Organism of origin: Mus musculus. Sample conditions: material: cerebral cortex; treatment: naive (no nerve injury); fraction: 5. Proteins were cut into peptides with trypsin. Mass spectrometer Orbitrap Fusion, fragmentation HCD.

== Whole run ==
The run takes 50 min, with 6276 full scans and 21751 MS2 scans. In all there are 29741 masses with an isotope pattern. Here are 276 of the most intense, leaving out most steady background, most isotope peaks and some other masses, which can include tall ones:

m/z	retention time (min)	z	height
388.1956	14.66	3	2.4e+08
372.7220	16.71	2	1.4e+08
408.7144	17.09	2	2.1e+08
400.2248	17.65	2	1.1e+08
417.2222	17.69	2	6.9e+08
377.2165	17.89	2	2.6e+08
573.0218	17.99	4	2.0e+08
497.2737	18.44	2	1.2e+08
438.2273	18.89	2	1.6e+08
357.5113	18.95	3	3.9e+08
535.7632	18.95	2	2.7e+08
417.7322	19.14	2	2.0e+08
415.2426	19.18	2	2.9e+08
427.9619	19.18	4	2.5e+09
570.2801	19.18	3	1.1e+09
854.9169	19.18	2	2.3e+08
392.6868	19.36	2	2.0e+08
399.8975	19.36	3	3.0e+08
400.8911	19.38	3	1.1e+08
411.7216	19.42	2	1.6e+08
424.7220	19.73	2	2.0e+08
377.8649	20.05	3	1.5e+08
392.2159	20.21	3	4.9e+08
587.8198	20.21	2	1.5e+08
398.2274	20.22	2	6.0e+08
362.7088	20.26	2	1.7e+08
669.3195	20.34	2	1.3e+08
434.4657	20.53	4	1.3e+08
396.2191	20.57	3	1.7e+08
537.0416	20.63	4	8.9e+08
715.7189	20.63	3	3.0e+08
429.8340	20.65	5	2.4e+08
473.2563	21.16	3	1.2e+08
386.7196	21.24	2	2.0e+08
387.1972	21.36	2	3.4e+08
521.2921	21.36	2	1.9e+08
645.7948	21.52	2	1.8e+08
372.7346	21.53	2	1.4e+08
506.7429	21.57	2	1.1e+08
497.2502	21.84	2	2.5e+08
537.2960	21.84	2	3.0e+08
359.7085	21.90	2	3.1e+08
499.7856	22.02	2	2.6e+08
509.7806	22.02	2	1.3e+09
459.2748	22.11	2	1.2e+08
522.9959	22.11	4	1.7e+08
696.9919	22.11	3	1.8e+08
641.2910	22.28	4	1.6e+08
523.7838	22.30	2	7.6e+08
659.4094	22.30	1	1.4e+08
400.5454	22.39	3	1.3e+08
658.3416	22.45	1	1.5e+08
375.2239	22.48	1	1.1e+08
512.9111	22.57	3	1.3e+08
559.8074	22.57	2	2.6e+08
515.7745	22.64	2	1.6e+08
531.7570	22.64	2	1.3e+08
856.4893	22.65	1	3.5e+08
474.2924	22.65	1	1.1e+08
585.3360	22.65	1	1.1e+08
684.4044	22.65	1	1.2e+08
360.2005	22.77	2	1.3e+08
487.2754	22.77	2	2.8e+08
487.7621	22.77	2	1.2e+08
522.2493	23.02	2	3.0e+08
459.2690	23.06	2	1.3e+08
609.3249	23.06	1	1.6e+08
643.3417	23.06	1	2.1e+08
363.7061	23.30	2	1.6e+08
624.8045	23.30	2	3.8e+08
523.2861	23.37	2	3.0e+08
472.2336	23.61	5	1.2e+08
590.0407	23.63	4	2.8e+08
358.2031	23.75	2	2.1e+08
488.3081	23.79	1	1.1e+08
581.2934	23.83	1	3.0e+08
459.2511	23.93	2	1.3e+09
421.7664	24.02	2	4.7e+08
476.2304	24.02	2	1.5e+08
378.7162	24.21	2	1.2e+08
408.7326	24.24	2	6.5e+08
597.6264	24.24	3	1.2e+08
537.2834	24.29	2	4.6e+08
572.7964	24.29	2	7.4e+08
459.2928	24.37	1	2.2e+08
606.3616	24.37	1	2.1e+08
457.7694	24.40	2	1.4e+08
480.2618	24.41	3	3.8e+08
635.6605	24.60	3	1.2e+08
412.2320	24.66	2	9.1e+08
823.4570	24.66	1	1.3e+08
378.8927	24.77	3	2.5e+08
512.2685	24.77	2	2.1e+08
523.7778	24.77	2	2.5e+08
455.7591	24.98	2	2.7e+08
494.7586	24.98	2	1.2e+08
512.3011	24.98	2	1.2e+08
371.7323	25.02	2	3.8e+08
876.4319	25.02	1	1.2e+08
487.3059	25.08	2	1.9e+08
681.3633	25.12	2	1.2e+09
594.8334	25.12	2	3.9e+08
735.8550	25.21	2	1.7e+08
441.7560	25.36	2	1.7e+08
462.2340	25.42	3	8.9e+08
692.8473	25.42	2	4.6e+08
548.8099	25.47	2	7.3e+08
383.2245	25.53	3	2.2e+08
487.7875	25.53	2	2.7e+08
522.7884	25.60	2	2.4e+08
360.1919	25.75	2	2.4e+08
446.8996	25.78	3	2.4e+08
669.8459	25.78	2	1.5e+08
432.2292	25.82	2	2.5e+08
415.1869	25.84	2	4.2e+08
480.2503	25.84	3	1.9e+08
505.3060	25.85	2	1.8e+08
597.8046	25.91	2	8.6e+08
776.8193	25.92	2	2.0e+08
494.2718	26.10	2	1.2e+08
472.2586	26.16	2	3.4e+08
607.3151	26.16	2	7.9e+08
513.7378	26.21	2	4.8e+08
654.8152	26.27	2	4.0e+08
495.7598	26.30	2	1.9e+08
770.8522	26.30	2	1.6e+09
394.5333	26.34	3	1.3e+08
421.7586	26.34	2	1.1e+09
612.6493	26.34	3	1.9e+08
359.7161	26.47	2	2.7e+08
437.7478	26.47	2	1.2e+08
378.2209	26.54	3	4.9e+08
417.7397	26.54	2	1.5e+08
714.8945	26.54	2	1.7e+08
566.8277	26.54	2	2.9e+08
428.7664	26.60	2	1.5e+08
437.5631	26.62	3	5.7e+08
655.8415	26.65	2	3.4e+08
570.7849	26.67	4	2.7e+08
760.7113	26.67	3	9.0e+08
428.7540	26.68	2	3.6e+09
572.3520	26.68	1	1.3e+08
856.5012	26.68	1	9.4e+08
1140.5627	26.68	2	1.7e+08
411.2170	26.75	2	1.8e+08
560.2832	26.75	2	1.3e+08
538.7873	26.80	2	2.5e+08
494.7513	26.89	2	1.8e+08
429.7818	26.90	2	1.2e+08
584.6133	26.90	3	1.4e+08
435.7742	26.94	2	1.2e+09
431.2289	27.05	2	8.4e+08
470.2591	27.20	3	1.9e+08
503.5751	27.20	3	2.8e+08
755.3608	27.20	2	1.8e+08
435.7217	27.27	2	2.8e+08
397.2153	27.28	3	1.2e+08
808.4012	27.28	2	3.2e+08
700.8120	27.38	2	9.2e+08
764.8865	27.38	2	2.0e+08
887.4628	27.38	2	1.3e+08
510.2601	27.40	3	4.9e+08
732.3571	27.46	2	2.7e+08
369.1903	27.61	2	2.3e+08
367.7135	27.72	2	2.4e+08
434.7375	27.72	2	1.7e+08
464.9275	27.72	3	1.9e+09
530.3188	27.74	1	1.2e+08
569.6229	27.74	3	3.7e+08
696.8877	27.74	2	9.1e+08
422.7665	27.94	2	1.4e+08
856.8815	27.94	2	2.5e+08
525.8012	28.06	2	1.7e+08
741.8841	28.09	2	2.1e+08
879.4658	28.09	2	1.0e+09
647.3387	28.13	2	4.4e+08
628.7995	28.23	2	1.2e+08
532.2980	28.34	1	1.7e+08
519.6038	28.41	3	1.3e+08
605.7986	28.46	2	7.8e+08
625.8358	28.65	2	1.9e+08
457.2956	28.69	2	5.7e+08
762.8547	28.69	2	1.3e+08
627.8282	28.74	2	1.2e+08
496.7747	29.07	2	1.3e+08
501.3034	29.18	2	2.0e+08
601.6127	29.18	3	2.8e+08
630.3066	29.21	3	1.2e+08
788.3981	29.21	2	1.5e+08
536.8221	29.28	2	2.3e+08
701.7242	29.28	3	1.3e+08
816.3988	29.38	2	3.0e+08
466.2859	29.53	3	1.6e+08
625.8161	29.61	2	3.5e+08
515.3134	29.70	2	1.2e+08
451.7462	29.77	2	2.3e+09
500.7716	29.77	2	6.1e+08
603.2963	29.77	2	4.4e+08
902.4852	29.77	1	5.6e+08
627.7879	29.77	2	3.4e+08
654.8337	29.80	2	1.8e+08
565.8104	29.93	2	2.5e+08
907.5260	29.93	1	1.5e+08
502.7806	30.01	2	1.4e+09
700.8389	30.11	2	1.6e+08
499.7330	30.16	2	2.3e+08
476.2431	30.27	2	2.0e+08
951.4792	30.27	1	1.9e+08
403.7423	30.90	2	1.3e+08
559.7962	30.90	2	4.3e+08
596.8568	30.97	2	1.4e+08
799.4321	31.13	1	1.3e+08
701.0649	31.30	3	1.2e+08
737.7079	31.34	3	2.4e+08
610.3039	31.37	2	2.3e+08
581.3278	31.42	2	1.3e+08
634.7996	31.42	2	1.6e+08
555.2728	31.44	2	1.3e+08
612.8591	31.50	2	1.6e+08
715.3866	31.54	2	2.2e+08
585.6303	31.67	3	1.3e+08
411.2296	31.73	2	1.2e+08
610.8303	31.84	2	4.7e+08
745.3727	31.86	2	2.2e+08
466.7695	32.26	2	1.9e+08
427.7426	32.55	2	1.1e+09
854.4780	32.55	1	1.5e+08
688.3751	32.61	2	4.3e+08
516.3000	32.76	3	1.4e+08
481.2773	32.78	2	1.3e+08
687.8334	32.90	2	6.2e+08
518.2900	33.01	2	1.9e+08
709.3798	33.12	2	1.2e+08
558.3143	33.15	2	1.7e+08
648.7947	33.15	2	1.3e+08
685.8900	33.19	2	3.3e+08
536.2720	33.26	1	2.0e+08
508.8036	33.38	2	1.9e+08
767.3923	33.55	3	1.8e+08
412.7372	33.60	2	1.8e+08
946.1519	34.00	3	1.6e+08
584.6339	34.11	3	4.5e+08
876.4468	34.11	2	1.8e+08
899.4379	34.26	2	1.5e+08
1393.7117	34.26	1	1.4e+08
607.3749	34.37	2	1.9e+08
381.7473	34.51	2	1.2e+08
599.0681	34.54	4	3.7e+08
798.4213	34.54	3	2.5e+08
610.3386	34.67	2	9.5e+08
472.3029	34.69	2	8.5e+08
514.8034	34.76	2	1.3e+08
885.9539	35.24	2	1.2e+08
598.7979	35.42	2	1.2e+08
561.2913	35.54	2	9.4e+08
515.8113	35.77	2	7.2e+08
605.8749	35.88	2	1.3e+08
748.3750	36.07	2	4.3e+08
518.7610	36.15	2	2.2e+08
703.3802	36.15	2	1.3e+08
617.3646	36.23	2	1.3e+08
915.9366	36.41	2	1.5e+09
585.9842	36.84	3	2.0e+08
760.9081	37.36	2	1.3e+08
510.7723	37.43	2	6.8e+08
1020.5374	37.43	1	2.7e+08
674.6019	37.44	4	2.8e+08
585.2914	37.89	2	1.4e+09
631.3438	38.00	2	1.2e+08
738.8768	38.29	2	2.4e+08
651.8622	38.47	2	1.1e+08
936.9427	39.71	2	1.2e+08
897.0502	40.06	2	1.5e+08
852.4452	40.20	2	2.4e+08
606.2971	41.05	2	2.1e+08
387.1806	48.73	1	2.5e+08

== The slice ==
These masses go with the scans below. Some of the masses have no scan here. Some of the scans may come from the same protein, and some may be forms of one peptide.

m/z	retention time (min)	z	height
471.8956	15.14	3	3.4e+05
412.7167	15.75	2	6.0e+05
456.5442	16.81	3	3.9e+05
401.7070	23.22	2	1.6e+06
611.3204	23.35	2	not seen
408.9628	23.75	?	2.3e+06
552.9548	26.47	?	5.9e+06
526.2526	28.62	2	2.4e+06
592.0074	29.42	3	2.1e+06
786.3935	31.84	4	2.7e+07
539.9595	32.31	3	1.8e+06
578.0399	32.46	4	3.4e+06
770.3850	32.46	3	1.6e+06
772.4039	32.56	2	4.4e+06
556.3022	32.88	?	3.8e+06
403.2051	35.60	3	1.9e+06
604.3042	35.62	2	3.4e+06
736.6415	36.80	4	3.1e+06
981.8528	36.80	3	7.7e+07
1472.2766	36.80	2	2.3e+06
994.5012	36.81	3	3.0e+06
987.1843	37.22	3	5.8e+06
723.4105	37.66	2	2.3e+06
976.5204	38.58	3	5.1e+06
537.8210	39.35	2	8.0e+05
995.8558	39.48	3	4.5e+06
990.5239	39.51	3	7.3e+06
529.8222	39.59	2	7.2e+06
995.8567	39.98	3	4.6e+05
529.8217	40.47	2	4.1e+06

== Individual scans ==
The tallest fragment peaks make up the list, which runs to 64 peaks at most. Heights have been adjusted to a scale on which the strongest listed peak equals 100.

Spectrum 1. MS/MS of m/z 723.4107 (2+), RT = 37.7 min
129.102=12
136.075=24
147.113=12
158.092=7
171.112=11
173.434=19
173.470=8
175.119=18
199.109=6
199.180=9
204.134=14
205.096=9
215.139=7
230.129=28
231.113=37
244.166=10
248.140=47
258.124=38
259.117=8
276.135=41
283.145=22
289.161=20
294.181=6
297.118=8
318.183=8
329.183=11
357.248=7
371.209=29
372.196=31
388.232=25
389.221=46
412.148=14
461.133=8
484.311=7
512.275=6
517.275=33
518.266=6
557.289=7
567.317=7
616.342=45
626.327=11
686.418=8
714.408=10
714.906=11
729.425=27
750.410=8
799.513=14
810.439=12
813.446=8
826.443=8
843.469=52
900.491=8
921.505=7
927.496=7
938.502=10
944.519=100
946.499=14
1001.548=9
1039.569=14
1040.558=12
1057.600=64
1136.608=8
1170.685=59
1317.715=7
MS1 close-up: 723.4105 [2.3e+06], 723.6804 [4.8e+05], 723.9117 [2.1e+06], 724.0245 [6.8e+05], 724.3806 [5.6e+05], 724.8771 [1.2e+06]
Matched peaks: 175.119 is y1 +R, 289.161 is y3 +GG, 388.232 is y4 +V, 517.275 is y5 +E, 616.342 is y6 +V, 729.425 is y7 +L, 843.469 is y8 +N, 944.519 is y9 +T, 1057.600 is y10 +L, 1170.685 is y11 +L, 276.135 is b2 +QF, 389.221 is b3 +L, 158.092 is y1-17, 826.443 is y8-17, 927.496 is y9-17, 258.124 is b2-18, 371.209 is b3-18, 372.196 is b3-17, 813.446 is b7-17, 248.140 is a2, 714.408 is parent-18^2+, 215.139 is internal-LT, 329.183 is internal-LTN, 714.906 is parent-18^2+ 13C
Call: QFLLTNLVEVGGR
Probability correct: 99%
Source protein: sn-1-specific diacylglycerol lipase ABHD11 (Abhd11, Q8K4F5)

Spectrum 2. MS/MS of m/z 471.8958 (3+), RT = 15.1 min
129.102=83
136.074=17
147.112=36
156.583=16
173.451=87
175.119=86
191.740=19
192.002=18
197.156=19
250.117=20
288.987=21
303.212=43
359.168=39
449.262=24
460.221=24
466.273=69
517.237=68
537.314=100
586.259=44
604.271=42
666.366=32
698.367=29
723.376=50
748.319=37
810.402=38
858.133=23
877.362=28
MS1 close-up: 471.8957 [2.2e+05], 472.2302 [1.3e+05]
Matched peaks: 175.119 is y1 +R, 303.212 is y2 +K, 466.273 is y3 +Y, 537.314 is y4 +A, 666.366 is y5 +E, 723.376 is y6 +G, 810.402 is y7 +S, 359.168 is b3 +RSD, 460.221 is b4 +T, 517.237 is b5 +G, 604.271 is b6 +S, 748.319 is b8 +SG, 877.362 is b9 +E, 250.117 is b5-18^2+, 586.259 is b6-18, 136.074 is immonium Y
Call: RSDTGSSGEAYKR
Probability correct: 99%
Source protein: Presenilin-associated rhomboid-like protein, mitochondrial (Parl, Q5XJY4)

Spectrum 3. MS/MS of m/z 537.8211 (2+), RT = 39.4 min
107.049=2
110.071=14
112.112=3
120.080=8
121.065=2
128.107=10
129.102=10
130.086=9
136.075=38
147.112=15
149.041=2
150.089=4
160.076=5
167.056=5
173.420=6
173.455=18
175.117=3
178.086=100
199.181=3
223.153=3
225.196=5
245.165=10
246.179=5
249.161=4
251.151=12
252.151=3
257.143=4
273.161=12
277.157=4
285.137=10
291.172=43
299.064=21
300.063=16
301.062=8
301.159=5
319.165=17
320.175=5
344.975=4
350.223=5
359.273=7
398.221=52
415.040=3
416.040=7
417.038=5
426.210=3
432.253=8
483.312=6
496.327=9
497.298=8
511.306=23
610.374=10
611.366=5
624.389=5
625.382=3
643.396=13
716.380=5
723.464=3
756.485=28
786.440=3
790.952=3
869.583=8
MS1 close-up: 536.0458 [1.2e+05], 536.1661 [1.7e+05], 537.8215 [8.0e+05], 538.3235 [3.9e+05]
Matched peaks: 147.112 is y1 +K, 246.179 is y2 +V, 496.327 is y4 +HL, 643.396 is y5 +F, 756.485 is y6 +L, 319.165 is b2 +(+42.01)-YL, 432.253 is b3 +L, 716.380 is b5 +FH, 129.102 is y1-18, 130.086 is y1-17, 301.159 is b2-18, 178.086 is a1, 291.172 is a2, 251.151 is internal-HL, 257.143 is internal-FH-28, 285.137 is internal-FH, 350.223 is internal-HLV, 398.221 is internal-LFH, 511.306 is internal-LLFH, 110.071 is immonium H, 120.080 is immonium F, 136.075 is immonium Y
Call: (+42.01)-YLLFHLVK
Probability correct: 85%
Source protein: NADH dehydrogenase [ubiquinone] 1 alpha subcomplex subunit 9, mitochondrial (Ndufa9, Q9DC69)

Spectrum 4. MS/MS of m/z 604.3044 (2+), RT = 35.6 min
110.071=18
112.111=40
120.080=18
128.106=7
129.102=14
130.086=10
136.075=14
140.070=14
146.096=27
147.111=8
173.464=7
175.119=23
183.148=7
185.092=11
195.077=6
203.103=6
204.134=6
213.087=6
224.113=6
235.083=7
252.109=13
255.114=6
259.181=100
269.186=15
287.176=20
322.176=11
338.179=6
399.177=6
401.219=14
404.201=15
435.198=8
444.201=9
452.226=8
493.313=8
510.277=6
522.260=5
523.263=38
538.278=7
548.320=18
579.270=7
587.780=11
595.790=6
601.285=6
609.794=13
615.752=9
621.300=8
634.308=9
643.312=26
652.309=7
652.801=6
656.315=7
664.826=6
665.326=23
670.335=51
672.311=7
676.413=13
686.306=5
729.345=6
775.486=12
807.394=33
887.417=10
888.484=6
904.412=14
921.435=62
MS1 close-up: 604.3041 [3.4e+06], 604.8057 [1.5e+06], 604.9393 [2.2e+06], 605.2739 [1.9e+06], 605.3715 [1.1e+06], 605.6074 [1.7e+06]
Matched peaks: 175.119 is y1 +R, 338.179 is y2 +Y, 452.226 is y3 +N, 523.263 is y4 +A, 670.335 is y5 +F, 807.394 is y6 +H, 404.201 is y6^2+, 921.435 is y7 +N, 287.176 is b2 +(+26.02)-FL, 401.219 is b3 +N, 538.278 is b4 +H, 435.198 is y3-17, 904.412 is y7-17, 146.096 is a1, 259.181 is a2, 595.790 is parent-17^2+, 224.113 is internal-NH-28, 252.109 is internal-NH, 399.177 is internal-NHF, 110.071 is immonium H, 120.080 is immonium F, 136.075 is immonium Y
Call: (+26.02)-FLNHFANYR
Probability correct: 90%
Source protein: NADH dehydrogenase [ubiquinone] 1 alpha subcomplex subunit 9, mitochondrial (Ndufa9, Q9DC69)

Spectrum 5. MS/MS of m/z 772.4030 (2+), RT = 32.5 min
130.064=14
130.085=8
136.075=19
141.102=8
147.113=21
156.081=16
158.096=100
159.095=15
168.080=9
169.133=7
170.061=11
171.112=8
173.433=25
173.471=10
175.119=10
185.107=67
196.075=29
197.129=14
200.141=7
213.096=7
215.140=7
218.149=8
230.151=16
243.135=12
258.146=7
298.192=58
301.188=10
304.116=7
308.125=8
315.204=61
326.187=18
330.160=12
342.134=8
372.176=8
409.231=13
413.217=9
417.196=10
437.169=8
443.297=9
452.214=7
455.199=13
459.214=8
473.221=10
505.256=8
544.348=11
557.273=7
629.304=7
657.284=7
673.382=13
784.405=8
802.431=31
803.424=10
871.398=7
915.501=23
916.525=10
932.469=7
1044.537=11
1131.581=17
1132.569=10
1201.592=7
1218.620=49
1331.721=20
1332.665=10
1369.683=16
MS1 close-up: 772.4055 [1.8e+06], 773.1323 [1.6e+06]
Matched peaks: 147.113 is y1 +K, 218.149 is y2 +A, 315.204 is y3 +P, 443.297 is y4 +K, 544.348 is y5 +T, 673.382 is y6 +E, 802.431 is y7 +E, 915.501 is y8 +I, 1044.537 is y9 +E, 1131.581 is y10 +S, 1218.620 is y11 +S, 1331.721 is y12 +L, 326.187 is b2 +(+26.02)-WL, 413.217 is b3 +S, 629.304 is b5 +SE, 130.085 is y1-17, 200.141 is y2-18, 784.405 is y7-18, 1201.592 is y11-17, 185.107 is a1, 298.192 is a2, 215.140 is internal-EI-28, 230.151 is internal-TK, 243.135 is internal-EI, 304.116 is internal-SSE, 372.176 is internal-EIE, 417.196 is internal-LSSE, 473.221 is internal-IEET
Call: (+26.02)-WLSSEIEETKPAK
Probability correct: 85%
Source protein: NADH dehydrogenase [ubiquinone] 1 alpha subcomplex subunit 9, mitochondrial (Ndufa9, Q9DC69)

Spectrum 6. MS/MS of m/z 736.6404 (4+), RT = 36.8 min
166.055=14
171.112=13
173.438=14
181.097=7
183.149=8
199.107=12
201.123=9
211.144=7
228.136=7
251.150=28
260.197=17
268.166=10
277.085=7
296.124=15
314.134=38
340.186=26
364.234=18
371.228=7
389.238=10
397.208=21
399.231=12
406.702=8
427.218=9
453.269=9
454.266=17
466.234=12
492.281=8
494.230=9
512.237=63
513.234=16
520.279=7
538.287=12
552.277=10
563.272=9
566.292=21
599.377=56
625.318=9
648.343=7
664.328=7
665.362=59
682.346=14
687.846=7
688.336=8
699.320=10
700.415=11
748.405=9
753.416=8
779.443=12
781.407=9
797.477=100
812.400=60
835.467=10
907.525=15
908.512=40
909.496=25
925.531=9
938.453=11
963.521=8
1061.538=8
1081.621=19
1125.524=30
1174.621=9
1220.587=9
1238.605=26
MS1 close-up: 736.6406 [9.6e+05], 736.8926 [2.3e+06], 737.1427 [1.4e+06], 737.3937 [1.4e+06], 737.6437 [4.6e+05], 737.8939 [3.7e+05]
Matched peaks: 260.197 is y2 +LK, 389.238 is y3 +E, 599.377 is y5 +PL, 797.477 is y7 +PT, 925.531 is y8 +Q, 1081.621 is y10 +GV, 251.150 is b2 +IH, 364.234 is b3 +I, 566.292 is b5 +SD, 665.362 is b6 +V, 812.400 is b7 +M(+15.99), 406.702 is b7^2+, 1125.524 is b10 +PTD, 1238.605 is b11 +L, 371.228 is y3-18, 907.525 is y8-18, 908.512 is y8-17, 454.266 is y8-18^2+, 1220.587 is b11-18, 687.846 is b13-18^2+, 171.112 is internal-GL, 181.097 is internal-PT-18, 183.149 is internal-LP-28, 199.107 is internal-PT, 201.123 is internal-IS, 211.144 is internal-LP, 228.136 is internal-VQ, 268.166 is internal-LPG, 296.124 is internal-PTD-18, 314.134 is internal-PTD, 340.186 is internal-PLE, 397.208 is internal-PGLE, 427.218 is internal-PTDL, 453.269 is internal-PLEL, 512.237 is internal-PGLED, 538.287 is internal-PTPLE, 625.318 is internal-PGLEDL
Call: IHISDVM(+15.99)PTDLPGLEDLGVQPTPLELK
Probability correct: 99%
Source protein: NADH dehydrogenase [ubiquinone] 1 alpha subcomplex subunit 9, mitochondrial (Ndufa9, Q9DC69)

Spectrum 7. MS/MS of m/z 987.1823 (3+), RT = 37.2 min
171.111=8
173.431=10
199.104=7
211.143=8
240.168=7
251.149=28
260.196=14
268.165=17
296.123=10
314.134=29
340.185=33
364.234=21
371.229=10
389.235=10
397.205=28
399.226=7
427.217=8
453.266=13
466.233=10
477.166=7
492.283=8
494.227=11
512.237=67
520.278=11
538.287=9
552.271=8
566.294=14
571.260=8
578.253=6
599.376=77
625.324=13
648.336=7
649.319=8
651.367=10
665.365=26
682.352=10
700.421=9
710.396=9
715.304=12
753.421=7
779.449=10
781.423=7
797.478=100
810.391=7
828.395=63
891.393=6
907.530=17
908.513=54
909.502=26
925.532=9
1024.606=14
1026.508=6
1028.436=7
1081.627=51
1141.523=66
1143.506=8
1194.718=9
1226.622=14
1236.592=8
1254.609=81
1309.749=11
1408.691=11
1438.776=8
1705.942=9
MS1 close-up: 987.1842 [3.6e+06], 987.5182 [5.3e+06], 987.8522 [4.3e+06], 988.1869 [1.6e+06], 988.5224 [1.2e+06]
Relative to scan 6, the neutral mass is about 15.99 Da heavier. Shared peaks include that scan's b5, b6, y2, y3, y5, y7, y8 and y10. Shifted by that mass: that scan's b7 to 828.395, b10 to 1141.523, b11 to 1254.609.
Matched peaks: 260.196 is y2 +LK, 389.235 is y3 +E, 599.376 is y5 +PL, 700.421 is y6 +T, 797.478 is y7 +P, 925.532 is y8 +Q, 1024.606 is y9 +V, 1081.627 is y10 +G, 1194.718 is y11 +L, 1309.749 is y12 +D, 1438.776 is y13 +E, 1705.942 is y16 +PGL, 251.149 is b2 +IH, 364.234 is b3 +I, 566.294 is b5 +SD, 665.365 is b6 +V, 828.395 is b7 +M(+31.99), 1026.508 is b9 +PT, 1141.523 is b10 +D, 571.260 is b10^2+, 1254.609 is b11 +L, 1408.691 is b13 +PG, 371.229 is y3-18, 907.530 is y8-18, 908.513 is y8-17, 810.391 is b7-18, 1236.592 is b11-18, 171.111 is internal-GL, 211.143 is internal-LP, 268.165 is internal-LPG, 296.123 is internal-PTD-18, 314.134 is internal-PTD, 340.185 is internal-PLE, 427.217 is internal-PTDL, 477.166 is internal-M(+31.99)PTD, 512.237 is internal-PGLED, 538.287 is internal-PTPLE, 625.324 is internal-PGLEDL
Call: IHISDVM(+31.99)PTDLPGLEDLGVQPTPLELK
Probability correct: 90%
Source protein: NADH dehydrogenase [ubiquinone] 1 alpha subcomplex subunit 9, mitochondrial (Ndufa9, Q9DC69)

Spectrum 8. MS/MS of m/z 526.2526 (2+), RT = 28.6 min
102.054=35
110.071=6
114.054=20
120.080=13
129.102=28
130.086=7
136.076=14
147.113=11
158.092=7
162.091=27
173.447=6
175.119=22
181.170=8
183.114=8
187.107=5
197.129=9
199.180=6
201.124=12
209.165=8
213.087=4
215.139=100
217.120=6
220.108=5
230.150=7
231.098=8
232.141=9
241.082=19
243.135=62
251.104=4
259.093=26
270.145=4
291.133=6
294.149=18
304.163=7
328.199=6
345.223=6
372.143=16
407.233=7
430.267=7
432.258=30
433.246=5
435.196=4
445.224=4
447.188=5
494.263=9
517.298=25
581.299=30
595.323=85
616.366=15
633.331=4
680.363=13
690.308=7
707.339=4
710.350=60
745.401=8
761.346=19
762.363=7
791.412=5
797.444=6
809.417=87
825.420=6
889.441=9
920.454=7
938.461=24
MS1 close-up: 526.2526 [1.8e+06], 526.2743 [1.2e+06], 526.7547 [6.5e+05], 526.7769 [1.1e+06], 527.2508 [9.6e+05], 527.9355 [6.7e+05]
Matched peaks: 147.113 is y1 +K, 294.149 is y2 +M(+15.99), 407.233 is y3 +L, 494.263 is y4 +S, 581.299 is y5 +S, 680.363 is y6 +V, 809.417 is y7 +E, 938.461 is y8 +E, 114.054 is b1 +(+42.01)-A, 372.143 is b3 +EE, 129.102 is y1-18, 130.086 is y1-17, 230.150 is y2-64, 430.267 is y4-64, 517.298 is y5-64, 616.366 is y6-64, 791.412 is y7-18, 920.454 is y8-18, 102.054 is immonium E
Call: (+42.01)-AEEVSSLM(+15.99)K
Probability correct: 99%
Source protein: 7-methylguanosine phosphate-specific 5'-nucleotidase (Nt5c3b, Q3UFY7)
Apparently also in the isolation window: LEVDYSIGR (2+), giving 175.119 is y1, 232.141 is y2, 243.135 is b2, 345.223 is y3, 432.258 is y4, 595.323 is y5, 710.350 is y6

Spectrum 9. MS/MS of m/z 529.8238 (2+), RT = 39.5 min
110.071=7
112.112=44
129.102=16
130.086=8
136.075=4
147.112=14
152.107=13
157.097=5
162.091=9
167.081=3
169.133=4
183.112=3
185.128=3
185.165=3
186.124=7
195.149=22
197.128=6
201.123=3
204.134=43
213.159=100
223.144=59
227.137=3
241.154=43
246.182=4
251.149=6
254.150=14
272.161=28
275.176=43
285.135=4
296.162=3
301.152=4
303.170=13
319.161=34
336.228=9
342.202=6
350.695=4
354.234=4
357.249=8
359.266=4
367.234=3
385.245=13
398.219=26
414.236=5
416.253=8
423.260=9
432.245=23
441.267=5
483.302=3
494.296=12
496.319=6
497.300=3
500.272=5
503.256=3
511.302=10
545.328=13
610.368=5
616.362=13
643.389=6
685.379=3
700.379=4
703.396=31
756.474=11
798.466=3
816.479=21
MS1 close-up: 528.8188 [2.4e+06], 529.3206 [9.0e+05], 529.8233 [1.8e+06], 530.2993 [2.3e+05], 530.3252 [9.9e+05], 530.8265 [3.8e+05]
Against scan 3, this peptide measures about 15.99 Da lighter. Recurring here: that scan's y1, y2, y4, y5 and y6. Shifted by that mass: that scan's b2 to 303.170, b3 to 416.253, b5 to 700.379.
Matched peaks: 147.112 is y1 +K, 246.182 is y2 +V, 359.266 is y3 +L, 496.319 is y4 +H, 643.389 is y5 +F, 756.474 is y6 +L, 303.170 is b2 +(+26.02)-YL, 416.253 is b3 +L, 700.379 is b5 +FH, 350.695 is b5^2+, 129.102 is y1-18, 130.086 is y1-17, 162.091 is a1, 275.176 is a2, 110.071 is immonium H, 136.075 is immonium Y
Call: (+26.02)-YLLFHLVK
Probability correct: 70%
Source protein: NADH dehydrogenase [ubiquinone] 1 alpha subcomplex subunit 9, mitochondrial (Ndufa9, Q9DC69), if the peptide is right

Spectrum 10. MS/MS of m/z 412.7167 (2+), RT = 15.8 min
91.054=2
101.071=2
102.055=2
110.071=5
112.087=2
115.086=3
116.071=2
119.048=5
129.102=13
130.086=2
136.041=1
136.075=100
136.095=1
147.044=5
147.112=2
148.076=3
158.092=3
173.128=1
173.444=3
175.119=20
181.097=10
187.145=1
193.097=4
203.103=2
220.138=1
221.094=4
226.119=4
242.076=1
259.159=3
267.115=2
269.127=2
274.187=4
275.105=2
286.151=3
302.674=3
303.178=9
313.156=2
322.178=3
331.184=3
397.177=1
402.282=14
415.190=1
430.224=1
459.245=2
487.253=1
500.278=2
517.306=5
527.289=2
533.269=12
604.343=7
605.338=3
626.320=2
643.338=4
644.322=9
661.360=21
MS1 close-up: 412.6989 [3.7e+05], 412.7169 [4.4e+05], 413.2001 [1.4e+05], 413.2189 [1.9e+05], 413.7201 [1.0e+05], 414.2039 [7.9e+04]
Matched peaks: 175.119 is y1 +R, 274.187 is y2 +V, 402.282 is y3 +K, 517.306 is y4 +D, 259.159 is y4^2+, 604.343 is y5 +S, 302.674 is y5^2+, 661.360 is y6 +G, 331.184 is y6^2+, 221.094 is b2 +YG, 158.092 is y1-17, 500.278 is y4-17, 322.178 is y6-18^2+, 193.097 is a2, 112.087 is immonium R-17, 136.075 is immonium Y
Call: YGSDKVR
Probability correct: 99%
Source protein: Dolichyl-phosphate beta-glucosyltransferase (Alg5, Q9DB25)

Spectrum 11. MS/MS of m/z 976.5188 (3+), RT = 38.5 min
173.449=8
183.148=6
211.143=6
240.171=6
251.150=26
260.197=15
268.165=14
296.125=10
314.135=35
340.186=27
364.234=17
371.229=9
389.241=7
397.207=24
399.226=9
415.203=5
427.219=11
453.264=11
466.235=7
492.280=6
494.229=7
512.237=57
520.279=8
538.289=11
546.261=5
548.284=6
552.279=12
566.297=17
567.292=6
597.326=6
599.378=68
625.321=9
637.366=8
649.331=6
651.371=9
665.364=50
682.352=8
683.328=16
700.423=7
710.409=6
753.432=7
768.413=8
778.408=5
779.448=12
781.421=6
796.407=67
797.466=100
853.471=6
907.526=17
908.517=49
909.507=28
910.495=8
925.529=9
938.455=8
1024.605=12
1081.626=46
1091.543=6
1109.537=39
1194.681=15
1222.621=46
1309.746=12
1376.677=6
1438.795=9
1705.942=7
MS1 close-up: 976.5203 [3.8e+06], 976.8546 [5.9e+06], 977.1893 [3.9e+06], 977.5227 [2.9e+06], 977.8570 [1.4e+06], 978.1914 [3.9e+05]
Relative to scan 6, this peptide measures about 16.00 Da lighter. Recurring here: that scan's b5, b6, y2, y3, y5, y7, y8 and y10. Shifted by that mass: that scan's b7 to 796.407, b10 to 1109.537, b11 to 1222.621.
Matched peaks: 260.197 is y2 +LK, 389.241 is y3 +E, 599.378 is y5 +PL, 700.423 is y6 +T, 797.466 is y7 +P, 925.529 is y8 +Q, 1024.605 is y9 +V, 1081.626 is y10 +G, 1309.746 is y12 +DL, 1438.795 is y13 +E, 1705.942 is y16 +PGL, 853.471 is y16^2+, 251.150 is b2 +IH, 364.234 is b3 +I, 566.297 is b5 +SD, 665.364 is b6 +V, 796.407 is b7 +M, 1109.537 is b10 +PTD, 1222.621 is b11 +L, 1376.677 is b13 +PG, 371.229 is y3-18, 907.526 is y8-18, 908.517 is y8-17, 548.284 is b5-18, 546.261 is b10-18^2+, 637.366 is a6, 768.413 is a7, 183.148 is internal-LP-28, 211.143 is internal-LP, 268.165 is internal-LPG, 296.125 is internal-PTD-18, 314.135 is internal-PTD, 340.186 is internal-PLE, 397.207 is internal-PGLE, 427.219 is internal-PTDL, 512.237 is internal-PGLED, 538.289 is internal-PTPLE, 625.321 is internal-PGLEDL, 651.371 is internal-PTPLEL
Call: IHISDVMPTDLPGLEDLGVQPTPLELK
Probability correct: 99%
Source protein: NADH dehydrogenase [ubiquinone] 1 alpha subcomplex subunit 9, mitochondrial (Ndufa9, Q9DC69)

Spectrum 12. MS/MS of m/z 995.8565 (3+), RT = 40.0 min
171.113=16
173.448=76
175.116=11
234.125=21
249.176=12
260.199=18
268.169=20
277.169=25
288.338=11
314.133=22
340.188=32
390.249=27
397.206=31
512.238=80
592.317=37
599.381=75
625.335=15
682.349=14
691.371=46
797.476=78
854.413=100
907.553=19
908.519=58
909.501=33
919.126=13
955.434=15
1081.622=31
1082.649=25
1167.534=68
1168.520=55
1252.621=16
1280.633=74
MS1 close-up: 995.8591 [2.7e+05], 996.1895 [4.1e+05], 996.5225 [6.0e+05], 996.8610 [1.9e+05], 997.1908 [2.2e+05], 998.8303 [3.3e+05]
Matched peaks: nothing assigned
Call: unidentified

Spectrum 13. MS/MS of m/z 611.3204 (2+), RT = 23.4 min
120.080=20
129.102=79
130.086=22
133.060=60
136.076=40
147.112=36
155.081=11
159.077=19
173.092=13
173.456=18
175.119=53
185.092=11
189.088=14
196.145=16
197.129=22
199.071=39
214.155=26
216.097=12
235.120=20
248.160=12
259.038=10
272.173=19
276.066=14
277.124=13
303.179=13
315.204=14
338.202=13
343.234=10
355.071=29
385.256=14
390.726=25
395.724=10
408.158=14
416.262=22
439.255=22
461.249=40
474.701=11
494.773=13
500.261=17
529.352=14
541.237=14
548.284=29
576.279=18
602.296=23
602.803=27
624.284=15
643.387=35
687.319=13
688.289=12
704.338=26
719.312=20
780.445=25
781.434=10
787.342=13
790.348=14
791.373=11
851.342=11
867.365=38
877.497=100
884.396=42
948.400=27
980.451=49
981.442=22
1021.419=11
Matched peaks: 175.119 is y1 +R, 303.179 is y2 +Q, 416.262 is y3 +L, 529.352 is y4 +I, 643.387 is y5 +N, 780.445 is y6 +H, 390.726 is y6^2+, 877.497 is y7 +P, 439.255 is y7^2+, 494.773 is y8-17^2+, 199.071 is b2-18, 189.088 is a2, 602.803 is parent-17^2+
Call: DTQPHNILQR
Probability correct: 99%
Source protein: Nuclear receptor-interacting protein 3 (Nrip3, Q9JJR9)

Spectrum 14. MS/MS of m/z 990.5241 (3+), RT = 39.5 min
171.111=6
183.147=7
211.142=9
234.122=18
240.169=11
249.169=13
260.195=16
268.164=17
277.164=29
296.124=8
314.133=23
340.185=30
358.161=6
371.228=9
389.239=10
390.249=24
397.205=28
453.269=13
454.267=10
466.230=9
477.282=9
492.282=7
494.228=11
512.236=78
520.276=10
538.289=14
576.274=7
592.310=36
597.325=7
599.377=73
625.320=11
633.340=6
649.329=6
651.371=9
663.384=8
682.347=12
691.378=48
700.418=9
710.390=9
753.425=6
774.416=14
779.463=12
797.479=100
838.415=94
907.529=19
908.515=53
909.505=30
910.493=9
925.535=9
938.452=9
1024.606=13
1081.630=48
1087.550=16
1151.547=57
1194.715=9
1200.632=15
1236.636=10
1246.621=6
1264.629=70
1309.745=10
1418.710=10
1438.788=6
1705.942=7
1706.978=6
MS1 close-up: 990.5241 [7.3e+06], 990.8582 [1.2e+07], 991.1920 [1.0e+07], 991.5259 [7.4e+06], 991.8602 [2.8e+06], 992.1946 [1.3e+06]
Compared with scan 6, this peptide measures about 26.02 Da heavier. Shared peaks include scan 6's y2, y3, y5, y7, y8 and y10. Shifted by that mass: that scan's b2 to 277.164, b3 to 390.249, b5 to 592.310, b6 to 691.378, b7 to 838.415.
Matched peaks: 260.195 is y2 +LK, 389.239 is y3 +E, 599.377 is y5 +PL, 700.418 is y6 +T, 797.479 is y7 +P, 925.535 is y8 +Q, 1024.606 is y9 +V, 1081.630 is y10 +G, 1194.715 is y11 +L, 1309.745 is y12 +D, 1438.788 is y13 +E, 1705.942 is y16 +PGL, 277.164 is b2 +(+26.02)-IH, 390.249 is b3 +I, 477.282 is b4 +S, 592.310 is b5 +D, 691.378 is b6 +V, 838.415 is b7 +M(+15.99), 1151.547 is b10 +PTD, 576.274 is b10^2+, 1264.629 is b11 +L, 1418.710 is b13 +PG, 371.228 is y3-18, 779.463 is y7-18, 907.529 is y8-18, 908.515 is y8-17, 454.267 is y8-18^2+, 774.416 is b7-64, 1087.550 is b10-64, 1200.632 is b11-64, 1246.621 is b11-18, 249.169 is a2, 663.384 is a6, 1236.636 is a11, 171.111 is internal-GL, 211.142 is internal-LP, 268.164 is internal-LPG, 296.124 is internal-PTD-18, 314.133 is internal-PTD, 340.185 is internal-PLE, 358.161 is internal-LED, 453.269 is internal-PLEL, 512.236 is internal-PGLED, 538.289 is internal-PTPLE, 625.320 is internal-PGLEDL, 651.371 is internal-PTPLEL
Call: (+26.02)-IHISDVM(+15.99)PTDLPGLEDLGVQPTPLELK
Probability correct: 90%
Source protein: NADH dehydrogenase [ubiquinone] 1 alpha subcomplex subunit 9, mitochondrial (Ndufa9, Q9DC69)

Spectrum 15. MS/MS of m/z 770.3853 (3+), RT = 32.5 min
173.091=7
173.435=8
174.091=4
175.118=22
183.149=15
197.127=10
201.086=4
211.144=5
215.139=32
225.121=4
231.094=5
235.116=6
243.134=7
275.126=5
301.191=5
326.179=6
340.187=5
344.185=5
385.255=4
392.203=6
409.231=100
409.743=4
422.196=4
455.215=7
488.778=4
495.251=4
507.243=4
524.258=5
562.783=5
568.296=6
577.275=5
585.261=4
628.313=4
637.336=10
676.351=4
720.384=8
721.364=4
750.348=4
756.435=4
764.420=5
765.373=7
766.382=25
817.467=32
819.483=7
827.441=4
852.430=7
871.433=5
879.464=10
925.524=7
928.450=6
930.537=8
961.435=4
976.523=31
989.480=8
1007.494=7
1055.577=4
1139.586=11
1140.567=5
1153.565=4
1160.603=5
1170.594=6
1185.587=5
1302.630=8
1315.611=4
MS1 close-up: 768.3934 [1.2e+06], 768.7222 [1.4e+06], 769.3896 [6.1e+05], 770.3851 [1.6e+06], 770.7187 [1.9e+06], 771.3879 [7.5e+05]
Matched peaks: 175.118 is y1 +R, 409.231 is y3 +PH, 524.258 is y4 +D, 637.336 is y5 +I, 766.382 is y6 +E, 879.464 is y7 +I, 976.523 is y8 +P, 1139.586 is y9 +Y, 1302.630 is y10 +Y, 243.134 is b2 +EL, 344.185 is b3 +T, 1007.494 is b8, 392.203 is y3-17, 225.121 is b2-18, 455.215 is b4-18, 568.296 is b5-18, 852.430 is b7-18, 989.480 is b8-18, 495.251 is b8-18^2+, 1315.611 is b10-18, 215.139 is a2, 183.149 is internal-PI-28, 211.144 is internal-PI, 275.126 is internal-HH, 340.187 is internal-PIE, 422.196 is internal-FHH, 585.261 is internal-FHHY
Call: ELTELFHHYYPIEIDPHR
Probability correct: 99%
Source protein: 7-methylguanosine phosphate-specific 5'-nucleotidase (Nt5c3b, Q3UFY7)

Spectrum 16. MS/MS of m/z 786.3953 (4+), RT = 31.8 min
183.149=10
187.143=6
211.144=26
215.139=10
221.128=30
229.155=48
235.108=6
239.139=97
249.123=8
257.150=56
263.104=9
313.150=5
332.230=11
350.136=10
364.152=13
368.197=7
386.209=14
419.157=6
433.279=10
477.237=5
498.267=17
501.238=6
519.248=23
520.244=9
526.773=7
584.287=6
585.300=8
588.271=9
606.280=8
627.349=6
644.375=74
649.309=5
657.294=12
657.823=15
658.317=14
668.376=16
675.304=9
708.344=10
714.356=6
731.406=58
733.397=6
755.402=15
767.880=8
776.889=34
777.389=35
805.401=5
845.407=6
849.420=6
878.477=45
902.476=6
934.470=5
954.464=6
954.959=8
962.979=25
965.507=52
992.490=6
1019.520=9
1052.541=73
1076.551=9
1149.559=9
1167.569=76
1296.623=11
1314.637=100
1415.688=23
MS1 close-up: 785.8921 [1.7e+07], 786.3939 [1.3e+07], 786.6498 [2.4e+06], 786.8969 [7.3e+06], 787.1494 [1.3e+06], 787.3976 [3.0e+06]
Matched peaks: 934.470 is y16^2+, 962.979 is y17^2+ +G, 1019.520 is y18^2+ +L, 845.407 is b8, 992.490 is b9 +F, 954.464 is y17-17^2+, 954.959 is y17-17^2+ 13C
Call: EPYSGPTLFLLGGNSTYVQPSHHSEIRR
Probability correct: 60%
Source protein: sn-1-specific diacylglycerol lipase ABHD11 (Abhd11, Q8K4F5), if the peptide is right

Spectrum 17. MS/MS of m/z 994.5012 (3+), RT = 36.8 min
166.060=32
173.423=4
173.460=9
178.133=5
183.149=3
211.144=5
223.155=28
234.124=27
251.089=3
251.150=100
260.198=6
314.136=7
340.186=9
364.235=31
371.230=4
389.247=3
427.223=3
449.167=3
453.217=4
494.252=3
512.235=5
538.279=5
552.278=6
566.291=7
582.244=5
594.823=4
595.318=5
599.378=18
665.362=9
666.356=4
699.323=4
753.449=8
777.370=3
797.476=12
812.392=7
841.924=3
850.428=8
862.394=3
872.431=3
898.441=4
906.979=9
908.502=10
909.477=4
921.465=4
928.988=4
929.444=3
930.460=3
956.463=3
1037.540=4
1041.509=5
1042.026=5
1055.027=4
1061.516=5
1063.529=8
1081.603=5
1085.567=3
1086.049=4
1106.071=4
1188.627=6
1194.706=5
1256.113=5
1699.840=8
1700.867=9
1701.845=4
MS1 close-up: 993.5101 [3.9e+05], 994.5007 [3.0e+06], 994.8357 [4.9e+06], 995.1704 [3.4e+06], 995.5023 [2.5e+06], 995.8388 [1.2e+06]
Matched peaks: 260.198 is y2 +LK, 599.378 is y5 +PLE, 797.476 is y7 +PT, 1194.706 is y11, 872.431 is y16^2+, 928.988 is y17^2+ +L, 1085.567 is y20^2+ +PTD, 251.150 is b2 +IH, 364.235 is b3 +I, 566.291 is b5 +SD, 665.362 is b6 +V, 812.392 is b7 +M(+15.99), 371.230 is y3-18, 908.502 is y8-17, 223.155 is a2, 183.149 is internal-LP-28, 211.144 is internal-LP, 314.136 is internal-PTD, 340.186 is internal-PLE, 449.167 is internal-SDVM(+15.99)
Call: IHISDVM(+15.99)PTDLPGLEDLGVQPTPLELK + a calcium ion in place of two protons (+37.947 Da) (site open)
Probability correct: 40%
Source protein: NADH dehydrogenase [ubiquinone] 1 alpha subcomplex subunit 9, mitochondrial (Ndufa9, Q9DC69), if the peptide is right

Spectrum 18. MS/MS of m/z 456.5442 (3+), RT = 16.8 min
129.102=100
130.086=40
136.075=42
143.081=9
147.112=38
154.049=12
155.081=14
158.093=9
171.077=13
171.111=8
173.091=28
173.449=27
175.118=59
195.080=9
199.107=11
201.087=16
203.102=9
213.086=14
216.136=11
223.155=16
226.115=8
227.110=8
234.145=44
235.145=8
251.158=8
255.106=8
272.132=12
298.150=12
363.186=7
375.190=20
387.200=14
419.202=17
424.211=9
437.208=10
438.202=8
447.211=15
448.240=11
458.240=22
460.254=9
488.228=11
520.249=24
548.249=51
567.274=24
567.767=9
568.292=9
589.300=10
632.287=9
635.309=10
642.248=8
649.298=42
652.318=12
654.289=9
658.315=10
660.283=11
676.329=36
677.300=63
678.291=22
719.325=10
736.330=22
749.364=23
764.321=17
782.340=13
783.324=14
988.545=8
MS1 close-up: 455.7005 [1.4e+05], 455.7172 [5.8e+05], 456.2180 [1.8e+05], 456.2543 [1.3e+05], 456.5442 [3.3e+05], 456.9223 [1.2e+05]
Matched peaks: 175.118 is y1 +R, 387.200 is y3 +PD, 458.240 is y4 +A, 298.150 is y5^2+ +H, 652.318 is y6 +G, 749.364 is y7 +P, 375.190 is y7^2+, 201.087 is b2 +AE, 158.093 is y1-17, 272.132 is y2-18, 173.091 is a2
Call: AETETSPGHAPDR
Probability correct: 99%
Source protein: Transmembrane protein 51 (Tmem51, Q99LG1)

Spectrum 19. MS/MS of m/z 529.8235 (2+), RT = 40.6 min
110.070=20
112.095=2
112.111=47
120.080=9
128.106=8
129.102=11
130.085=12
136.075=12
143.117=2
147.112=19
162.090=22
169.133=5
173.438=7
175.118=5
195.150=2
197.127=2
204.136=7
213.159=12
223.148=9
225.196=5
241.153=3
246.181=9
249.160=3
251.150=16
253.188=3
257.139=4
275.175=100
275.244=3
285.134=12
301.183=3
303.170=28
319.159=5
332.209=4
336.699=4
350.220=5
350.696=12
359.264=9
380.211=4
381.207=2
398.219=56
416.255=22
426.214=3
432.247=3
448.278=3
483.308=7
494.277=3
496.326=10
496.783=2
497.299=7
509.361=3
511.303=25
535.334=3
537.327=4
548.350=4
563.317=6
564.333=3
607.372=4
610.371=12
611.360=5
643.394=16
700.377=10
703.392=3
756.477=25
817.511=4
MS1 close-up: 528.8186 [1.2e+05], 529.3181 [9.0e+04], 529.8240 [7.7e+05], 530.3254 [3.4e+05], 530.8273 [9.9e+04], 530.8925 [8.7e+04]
Compared with scan 3, this peptide measures about 16.00 Da lighter. Recurring here: scan 3's y1, y2, y4, y5 and y6. Moved by the same mass: that scan's b2 to 303.170, b3 to 416.255, b5 to 700.377.
Matched peaks: 147.112 is y1 +K, 246.181 is y2 +V, 359.264 is y3 +L, 496.326 is y4 +H, 643.394 is y5 +F, 756.477 is y6 +L, 303.170 is b2 +(+26.02)-YL, 416.255 is b3 +L, 563.317 is b4 +F, 700.377 is b5 +H, 350.696 is b5^2+, 129.102 is y1-18, 130.085 is y1-17, 162.090 is a1, 275.175 is a2, 213.159 is internal-LV, 251.150 is internal-HL, 257.139 is internal-FH-28, 285.134 is internal-FH, 350.220 is internal-HLV, 398.219 is internal-LFH, 511.303 is internal-LLFH, 110.070 is immonium H, 120.080 is immonium F, 136.075 is immonium Y
Call: (+26.02)-YLLFHLVK
Probability correct: 85%
Source protein: NADH dehydrogenase [ubiquinone] 1 alpha subcomplex subunit 9, mitochondrial (Ndufa9, Q9DC69)

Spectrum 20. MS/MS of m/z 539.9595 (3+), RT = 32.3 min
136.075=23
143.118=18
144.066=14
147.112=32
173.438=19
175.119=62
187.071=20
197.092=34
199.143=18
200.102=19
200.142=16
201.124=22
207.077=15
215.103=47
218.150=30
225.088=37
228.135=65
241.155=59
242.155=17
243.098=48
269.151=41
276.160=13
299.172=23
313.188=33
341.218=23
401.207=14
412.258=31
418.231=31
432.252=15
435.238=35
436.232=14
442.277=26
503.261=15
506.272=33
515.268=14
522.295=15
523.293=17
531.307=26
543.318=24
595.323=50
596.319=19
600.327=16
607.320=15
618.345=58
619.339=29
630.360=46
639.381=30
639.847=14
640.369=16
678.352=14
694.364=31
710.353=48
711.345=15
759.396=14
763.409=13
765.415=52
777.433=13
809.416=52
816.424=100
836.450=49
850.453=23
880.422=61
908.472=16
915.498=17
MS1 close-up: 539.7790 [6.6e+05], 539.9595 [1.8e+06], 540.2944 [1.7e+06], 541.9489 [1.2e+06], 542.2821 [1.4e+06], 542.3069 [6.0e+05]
Matched peaks: 175.119 is y1 +R, 435.238 is y3 +M(+15.99)L, 506.272 is y4 +A, 607.320 is y5 +T, 694.364 is y6 +S, 880.422 is y8 +GE, 228.135 is b2 +VQ, 341.218 is b3 +I, 412.258 is b4 +A, 639.381 is b6 +QV, 442.277 is y4-64, 630.360 is y6-64, 759.396 is y7-64, 816.424 is y8-64, 522.295 is b5-18, 523.293 is b5-17, 200.142 is a2, 299.172 is internal-AQV, 313.188 is internal-QIA
Call: VQIAQVVGESTAM(+15.99)LR
Probability correct: 99%
Source protein: 7-methylguanosine phosphate-specific 5'-nucleotidase (Nt5c3b, Q3UFY7)

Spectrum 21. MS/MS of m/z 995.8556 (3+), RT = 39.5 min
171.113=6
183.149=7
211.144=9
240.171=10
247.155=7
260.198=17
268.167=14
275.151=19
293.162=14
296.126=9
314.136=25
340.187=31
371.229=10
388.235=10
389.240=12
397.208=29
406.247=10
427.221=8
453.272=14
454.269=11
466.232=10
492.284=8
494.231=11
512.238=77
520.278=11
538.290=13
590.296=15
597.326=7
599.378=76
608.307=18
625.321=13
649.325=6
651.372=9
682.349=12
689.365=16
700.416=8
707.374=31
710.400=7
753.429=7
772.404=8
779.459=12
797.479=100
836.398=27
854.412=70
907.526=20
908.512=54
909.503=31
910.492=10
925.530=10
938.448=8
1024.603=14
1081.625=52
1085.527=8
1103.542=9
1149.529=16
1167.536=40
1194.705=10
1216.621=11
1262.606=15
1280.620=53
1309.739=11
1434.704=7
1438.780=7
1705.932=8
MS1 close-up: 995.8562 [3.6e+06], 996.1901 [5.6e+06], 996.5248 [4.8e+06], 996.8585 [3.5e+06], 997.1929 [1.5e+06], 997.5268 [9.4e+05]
Compared with scan 6, this peptide measures about 42.01 Da heavier. Recurring here: that scan's y2, y3, y5, y7, y8 and y10. Moved by the same mass: scan 6's b2 to 293.162, b3 to 406.247, b5 to 608.307, b6 to 707.374, b7 to 854.412.
Matched peaks: 260.198 is y2 +LK, 389.240 is y3 +E, 599.378 is y5 +PL, 700.416 is y6 +T, 797.479 is y7 +P, 925.530 is y8 +Q, 1024.603 is y9 +V, 1081.625 is y10 +G, 1194.705 is y11 +L, 1309.739 is y12 +D, 1438.780 is y13 +E, 1705.932 is y16 +PGL, 293.162 is b2 +(+42.01)-IH, 406.247 is b3 +I, 608.307 is b5 +SD, 707.374 is b6 +V, 854.412 is b7 +M(+15.99), 1167.536 is b10 +PTD, 1280.620 is b11 +L, 1434.704 is b13 +PG, 371.229 is y3-18, 779.459 is y7-18, 907.526 is y8-18, 908.512 is y8-17, 454.269 is y8-18^2+, 275.151 is b2-18, 388.235 is b3-18, 590.296 is b5-18, 689.365 is b6-18, 836.398 is b7-18, 1103.542 is b10-64, 1149.529 is b10-18, 1216.621 is b11-64, 1262.606 is b11-18, 171.113 is internal-GL, 183.149 is internal-LP-28, 211.144 is internal-LP, 268.167 is internal-LPG, 296.126 is internal-PTD-18, 314.136 is internal-PTD, 340.187 is internal-PLE, 397.208 is internal-PGLE, 427.221 is internal-PTDL, 453.272 is internal-PLEL, 512.238 is internal-PGLED, 538.290 is internal-PTPLE, 625.321 is internal-PGLEDL, 651.372 is internal-PTPLEL
Call: (+42.01)-IHISDVM(+15.99)PTDLPGLEDLGVQPTPLELK
Probability correct: 90%
Source protein: NADH dehydrogenase [ubiquinone] 1 alpha subcomplex subunit 9, mitochondrial (Ndufa9, Q9DC69)

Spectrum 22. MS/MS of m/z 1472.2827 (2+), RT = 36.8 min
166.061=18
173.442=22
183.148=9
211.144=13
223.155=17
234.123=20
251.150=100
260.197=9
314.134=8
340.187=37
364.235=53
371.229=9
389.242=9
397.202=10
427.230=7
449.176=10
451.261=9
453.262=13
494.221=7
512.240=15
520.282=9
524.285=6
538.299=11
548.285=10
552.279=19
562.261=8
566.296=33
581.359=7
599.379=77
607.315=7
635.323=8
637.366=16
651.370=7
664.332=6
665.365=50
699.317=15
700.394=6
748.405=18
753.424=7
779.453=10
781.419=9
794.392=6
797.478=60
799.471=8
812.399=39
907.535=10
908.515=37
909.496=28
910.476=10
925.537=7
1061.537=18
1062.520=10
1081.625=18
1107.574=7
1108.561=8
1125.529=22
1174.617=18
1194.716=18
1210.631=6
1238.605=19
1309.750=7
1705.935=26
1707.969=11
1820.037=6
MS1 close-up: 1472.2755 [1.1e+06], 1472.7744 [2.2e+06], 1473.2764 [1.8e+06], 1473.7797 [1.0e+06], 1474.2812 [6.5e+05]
Same neutral mass as scan 6, at another charge and at about the same time. The peaks in common include scan 6's b10, b11, y2, y3, y5, y7, y8 and y10.
Matched peaks: 260.197 is y2 +LK, 389.242 is y3 +E, 599.379 is y5 +PL, 797.478 is y7 +PT, 925.537 is y8 +Q, 1081.625 is y10 +GV, 1194.716 is y11 +L, 1309.750 is y12 +D, 1705.935 is y16, 251.150 is b2 +IH, 364.235 is b3 +I, 451.261 is b4 +S, 566.296 is b5 +D, 665.365 is b6 +V, 812.399 is b7 +M(+15.99), 1125.529 is b10 +PTD, 1238.605 is b11 +L, 371.229 is y3-18, 581.359 is y5-18, 907.535 is y8-18, 908.515 is y8-17, 548.285 is b5-18, 748.405 is b7-64, 794.392 is b7-18, 1174.617 is b11-64, 223.155 is a2, 538.299 is a5, 637.366 is a6, 183.148 is internal-LP-28, 211.144 is internal-LP, 314.134 is internal-PTD, 340.187 is internal-PLE, 651.370 is internal-PTPLEL
Call: IHISDVM(+15.99)PTDLPGLEDLGVQPTPLELK
Probability correct: 90%
Source protein: NADH dehydrogenase [ubiquinone] 1 alpha subcomplex subunit 9, mitochondrial (Ndufa9, Q9DC69)

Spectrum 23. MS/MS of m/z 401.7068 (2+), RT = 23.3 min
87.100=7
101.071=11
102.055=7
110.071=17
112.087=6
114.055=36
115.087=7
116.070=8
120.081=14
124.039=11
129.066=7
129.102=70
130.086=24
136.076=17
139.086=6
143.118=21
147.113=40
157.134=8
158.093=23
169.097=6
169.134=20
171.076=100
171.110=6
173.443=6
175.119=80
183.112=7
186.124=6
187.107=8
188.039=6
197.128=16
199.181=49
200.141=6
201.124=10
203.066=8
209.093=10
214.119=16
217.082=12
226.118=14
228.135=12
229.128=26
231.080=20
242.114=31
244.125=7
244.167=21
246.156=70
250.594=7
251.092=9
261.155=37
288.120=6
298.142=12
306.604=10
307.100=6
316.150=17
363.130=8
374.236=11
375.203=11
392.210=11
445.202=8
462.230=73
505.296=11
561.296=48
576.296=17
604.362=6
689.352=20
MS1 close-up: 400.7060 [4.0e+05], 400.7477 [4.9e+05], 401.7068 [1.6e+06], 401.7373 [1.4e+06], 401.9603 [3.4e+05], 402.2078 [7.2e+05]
Matched peaks: 175.119 is y1 +R, 246.156 is y2 +A, 375.203 is y3 +E, 462.230 is y4 +S, 561.296 is y5 +V, 689.352 is y7 +GA, 114.055 is b1 +(+42.01)-A, 171.076 is b2 +G, 242.114 is b3 +A, 158.093 is y1-17, 229.128 is y2-17, 445.202 is y4-17, 214.119 is a3, 101.071 is internal-GA-28, 129.066 is internal-GA, 169.097 is internal-VS-18, 187.107 is internal-VS, 217.082 is internal-SE, 228.135 is internal-GAV, 288.120 is internal-SEA, 298.142 is internal-VSE-18, 316.150 is internal-VSE, 102.055 is immonium E, 112.087 is immonium R-17
Call: (+42.01)-AGAVSEAR
Probability correct: 99%
Source protein: Vacuolar protein sorting-associated protein 37B (Vps37b, Q8R0J7)

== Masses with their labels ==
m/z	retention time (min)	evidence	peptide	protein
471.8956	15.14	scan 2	RSDTGSSGEAYKR	Parl
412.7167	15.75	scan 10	YGSDKVR	Alg5
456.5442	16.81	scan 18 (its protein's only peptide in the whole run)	AETETSPGHAPDR	Tmem51 (rests on one peptide)
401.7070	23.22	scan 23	(+42.01)-AGAVSEAR	Vps37b
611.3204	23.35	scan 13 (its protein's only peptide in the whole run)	DTQPHNILQR	Nrip3 (rests on one peptide)
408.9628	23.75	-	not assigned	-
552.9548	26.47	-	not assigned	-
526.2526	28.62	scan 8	(+42.01)-AEEVSSLM(+15.99)K	Nt5c3b
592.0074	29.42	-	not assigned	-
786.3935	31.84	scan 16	EPYSGPTLFLLGGNSTYVQPSHHSEIRR (uncertain)	Abhd11, if the peptide is right
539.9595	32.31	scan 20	VQIAQVVGESTAM(+15.99)LR	Nt5c3b
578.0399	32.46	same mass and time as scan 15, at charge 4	ELTELFHHYYPIEIDPHR	Nt5c3b
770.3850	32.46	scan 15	ELTELFHHYYPIEIDPHR	Nt5c3b
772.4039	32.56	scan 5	(+26.02)-WLSSEIEETKPAK	Ndufa9
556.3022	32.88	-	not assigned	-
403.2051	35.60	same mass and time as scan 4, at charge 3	(+26.02)-FLNHFANYR	Ndufa9
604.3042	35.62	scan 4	(+26.02)-FLNHFANYR	Ndufa9
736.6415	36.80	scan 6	IHISDVM(+15.99)PTDLPGLEDLGVQPTPLELK	Ndufa9
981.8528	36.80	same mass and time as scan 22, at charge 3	IHISDVM(+15.99)PTDLPGLEDLGVQPTPLELK	Ndufa9
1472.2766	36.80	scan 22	IHISDVM(+15.99)PTDLPGLEDLGVQPTPLELK	Ndufa9
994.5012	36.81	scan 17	IHISDVM(+15.99)PTDLPGLEDLGVQPTPLELK and a calcium ion in place of two protons (+37.947 Da), position not fixed by the fragments (only a guess)	Ndufa9, if the peptide is right
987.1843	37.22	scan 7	IHISDVM(+31.99)PTDLPGLEDLGVQPTPLELK	Ndufa9
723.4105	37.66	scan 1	QFLLTNLVEVGGR	Abhd11
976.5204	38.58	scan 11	IHISDVMPTDLPGLEDLGVQPTPLELK	Ndufa9
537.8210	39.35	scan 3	(+42.01)-YLLFHLVK	Ndufa9
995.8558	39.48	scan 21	(+42.01)-IHISDVM(+15.99)PTDLPGLEDLGVQPTPLELK	Ndufa9
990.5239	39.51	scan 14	(+26.02)-IHISDVM(+15.99)PTDLPGLEDLGVQPTPLELK	Ndufa9
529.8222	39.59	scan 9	(+26.02)-YLLFHLVK (uncertain)	Ndufa9, if the peptide is right
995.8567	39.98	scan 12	not assigned	-
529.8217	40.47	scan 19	(+26.02)-YLLFHLVK	Ndufa9

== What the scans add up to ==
- Scans 3, 4, 5, 6, 7, 11, 14, 19, 21 and 22: 4 peptides of NADH dehydrogenase [ubiquinone] 1 alpha subcomplex subunit 9, mitochondrial (Ndufa9, Q9DC69). These scans cover residues 213-221, 271-278, 322-348 and 361-373 of its 377 residues. Scans 9 and 17 may belong here too.
- Scans 8, 15 and 20: 3 peptides of 7-methylguanosine phosphate-specific 5'-nucleotidase (Nt5c3b, Q3UFY7). These scans cover residues 2-10, 76-93 and 121-135 of its 300 residues.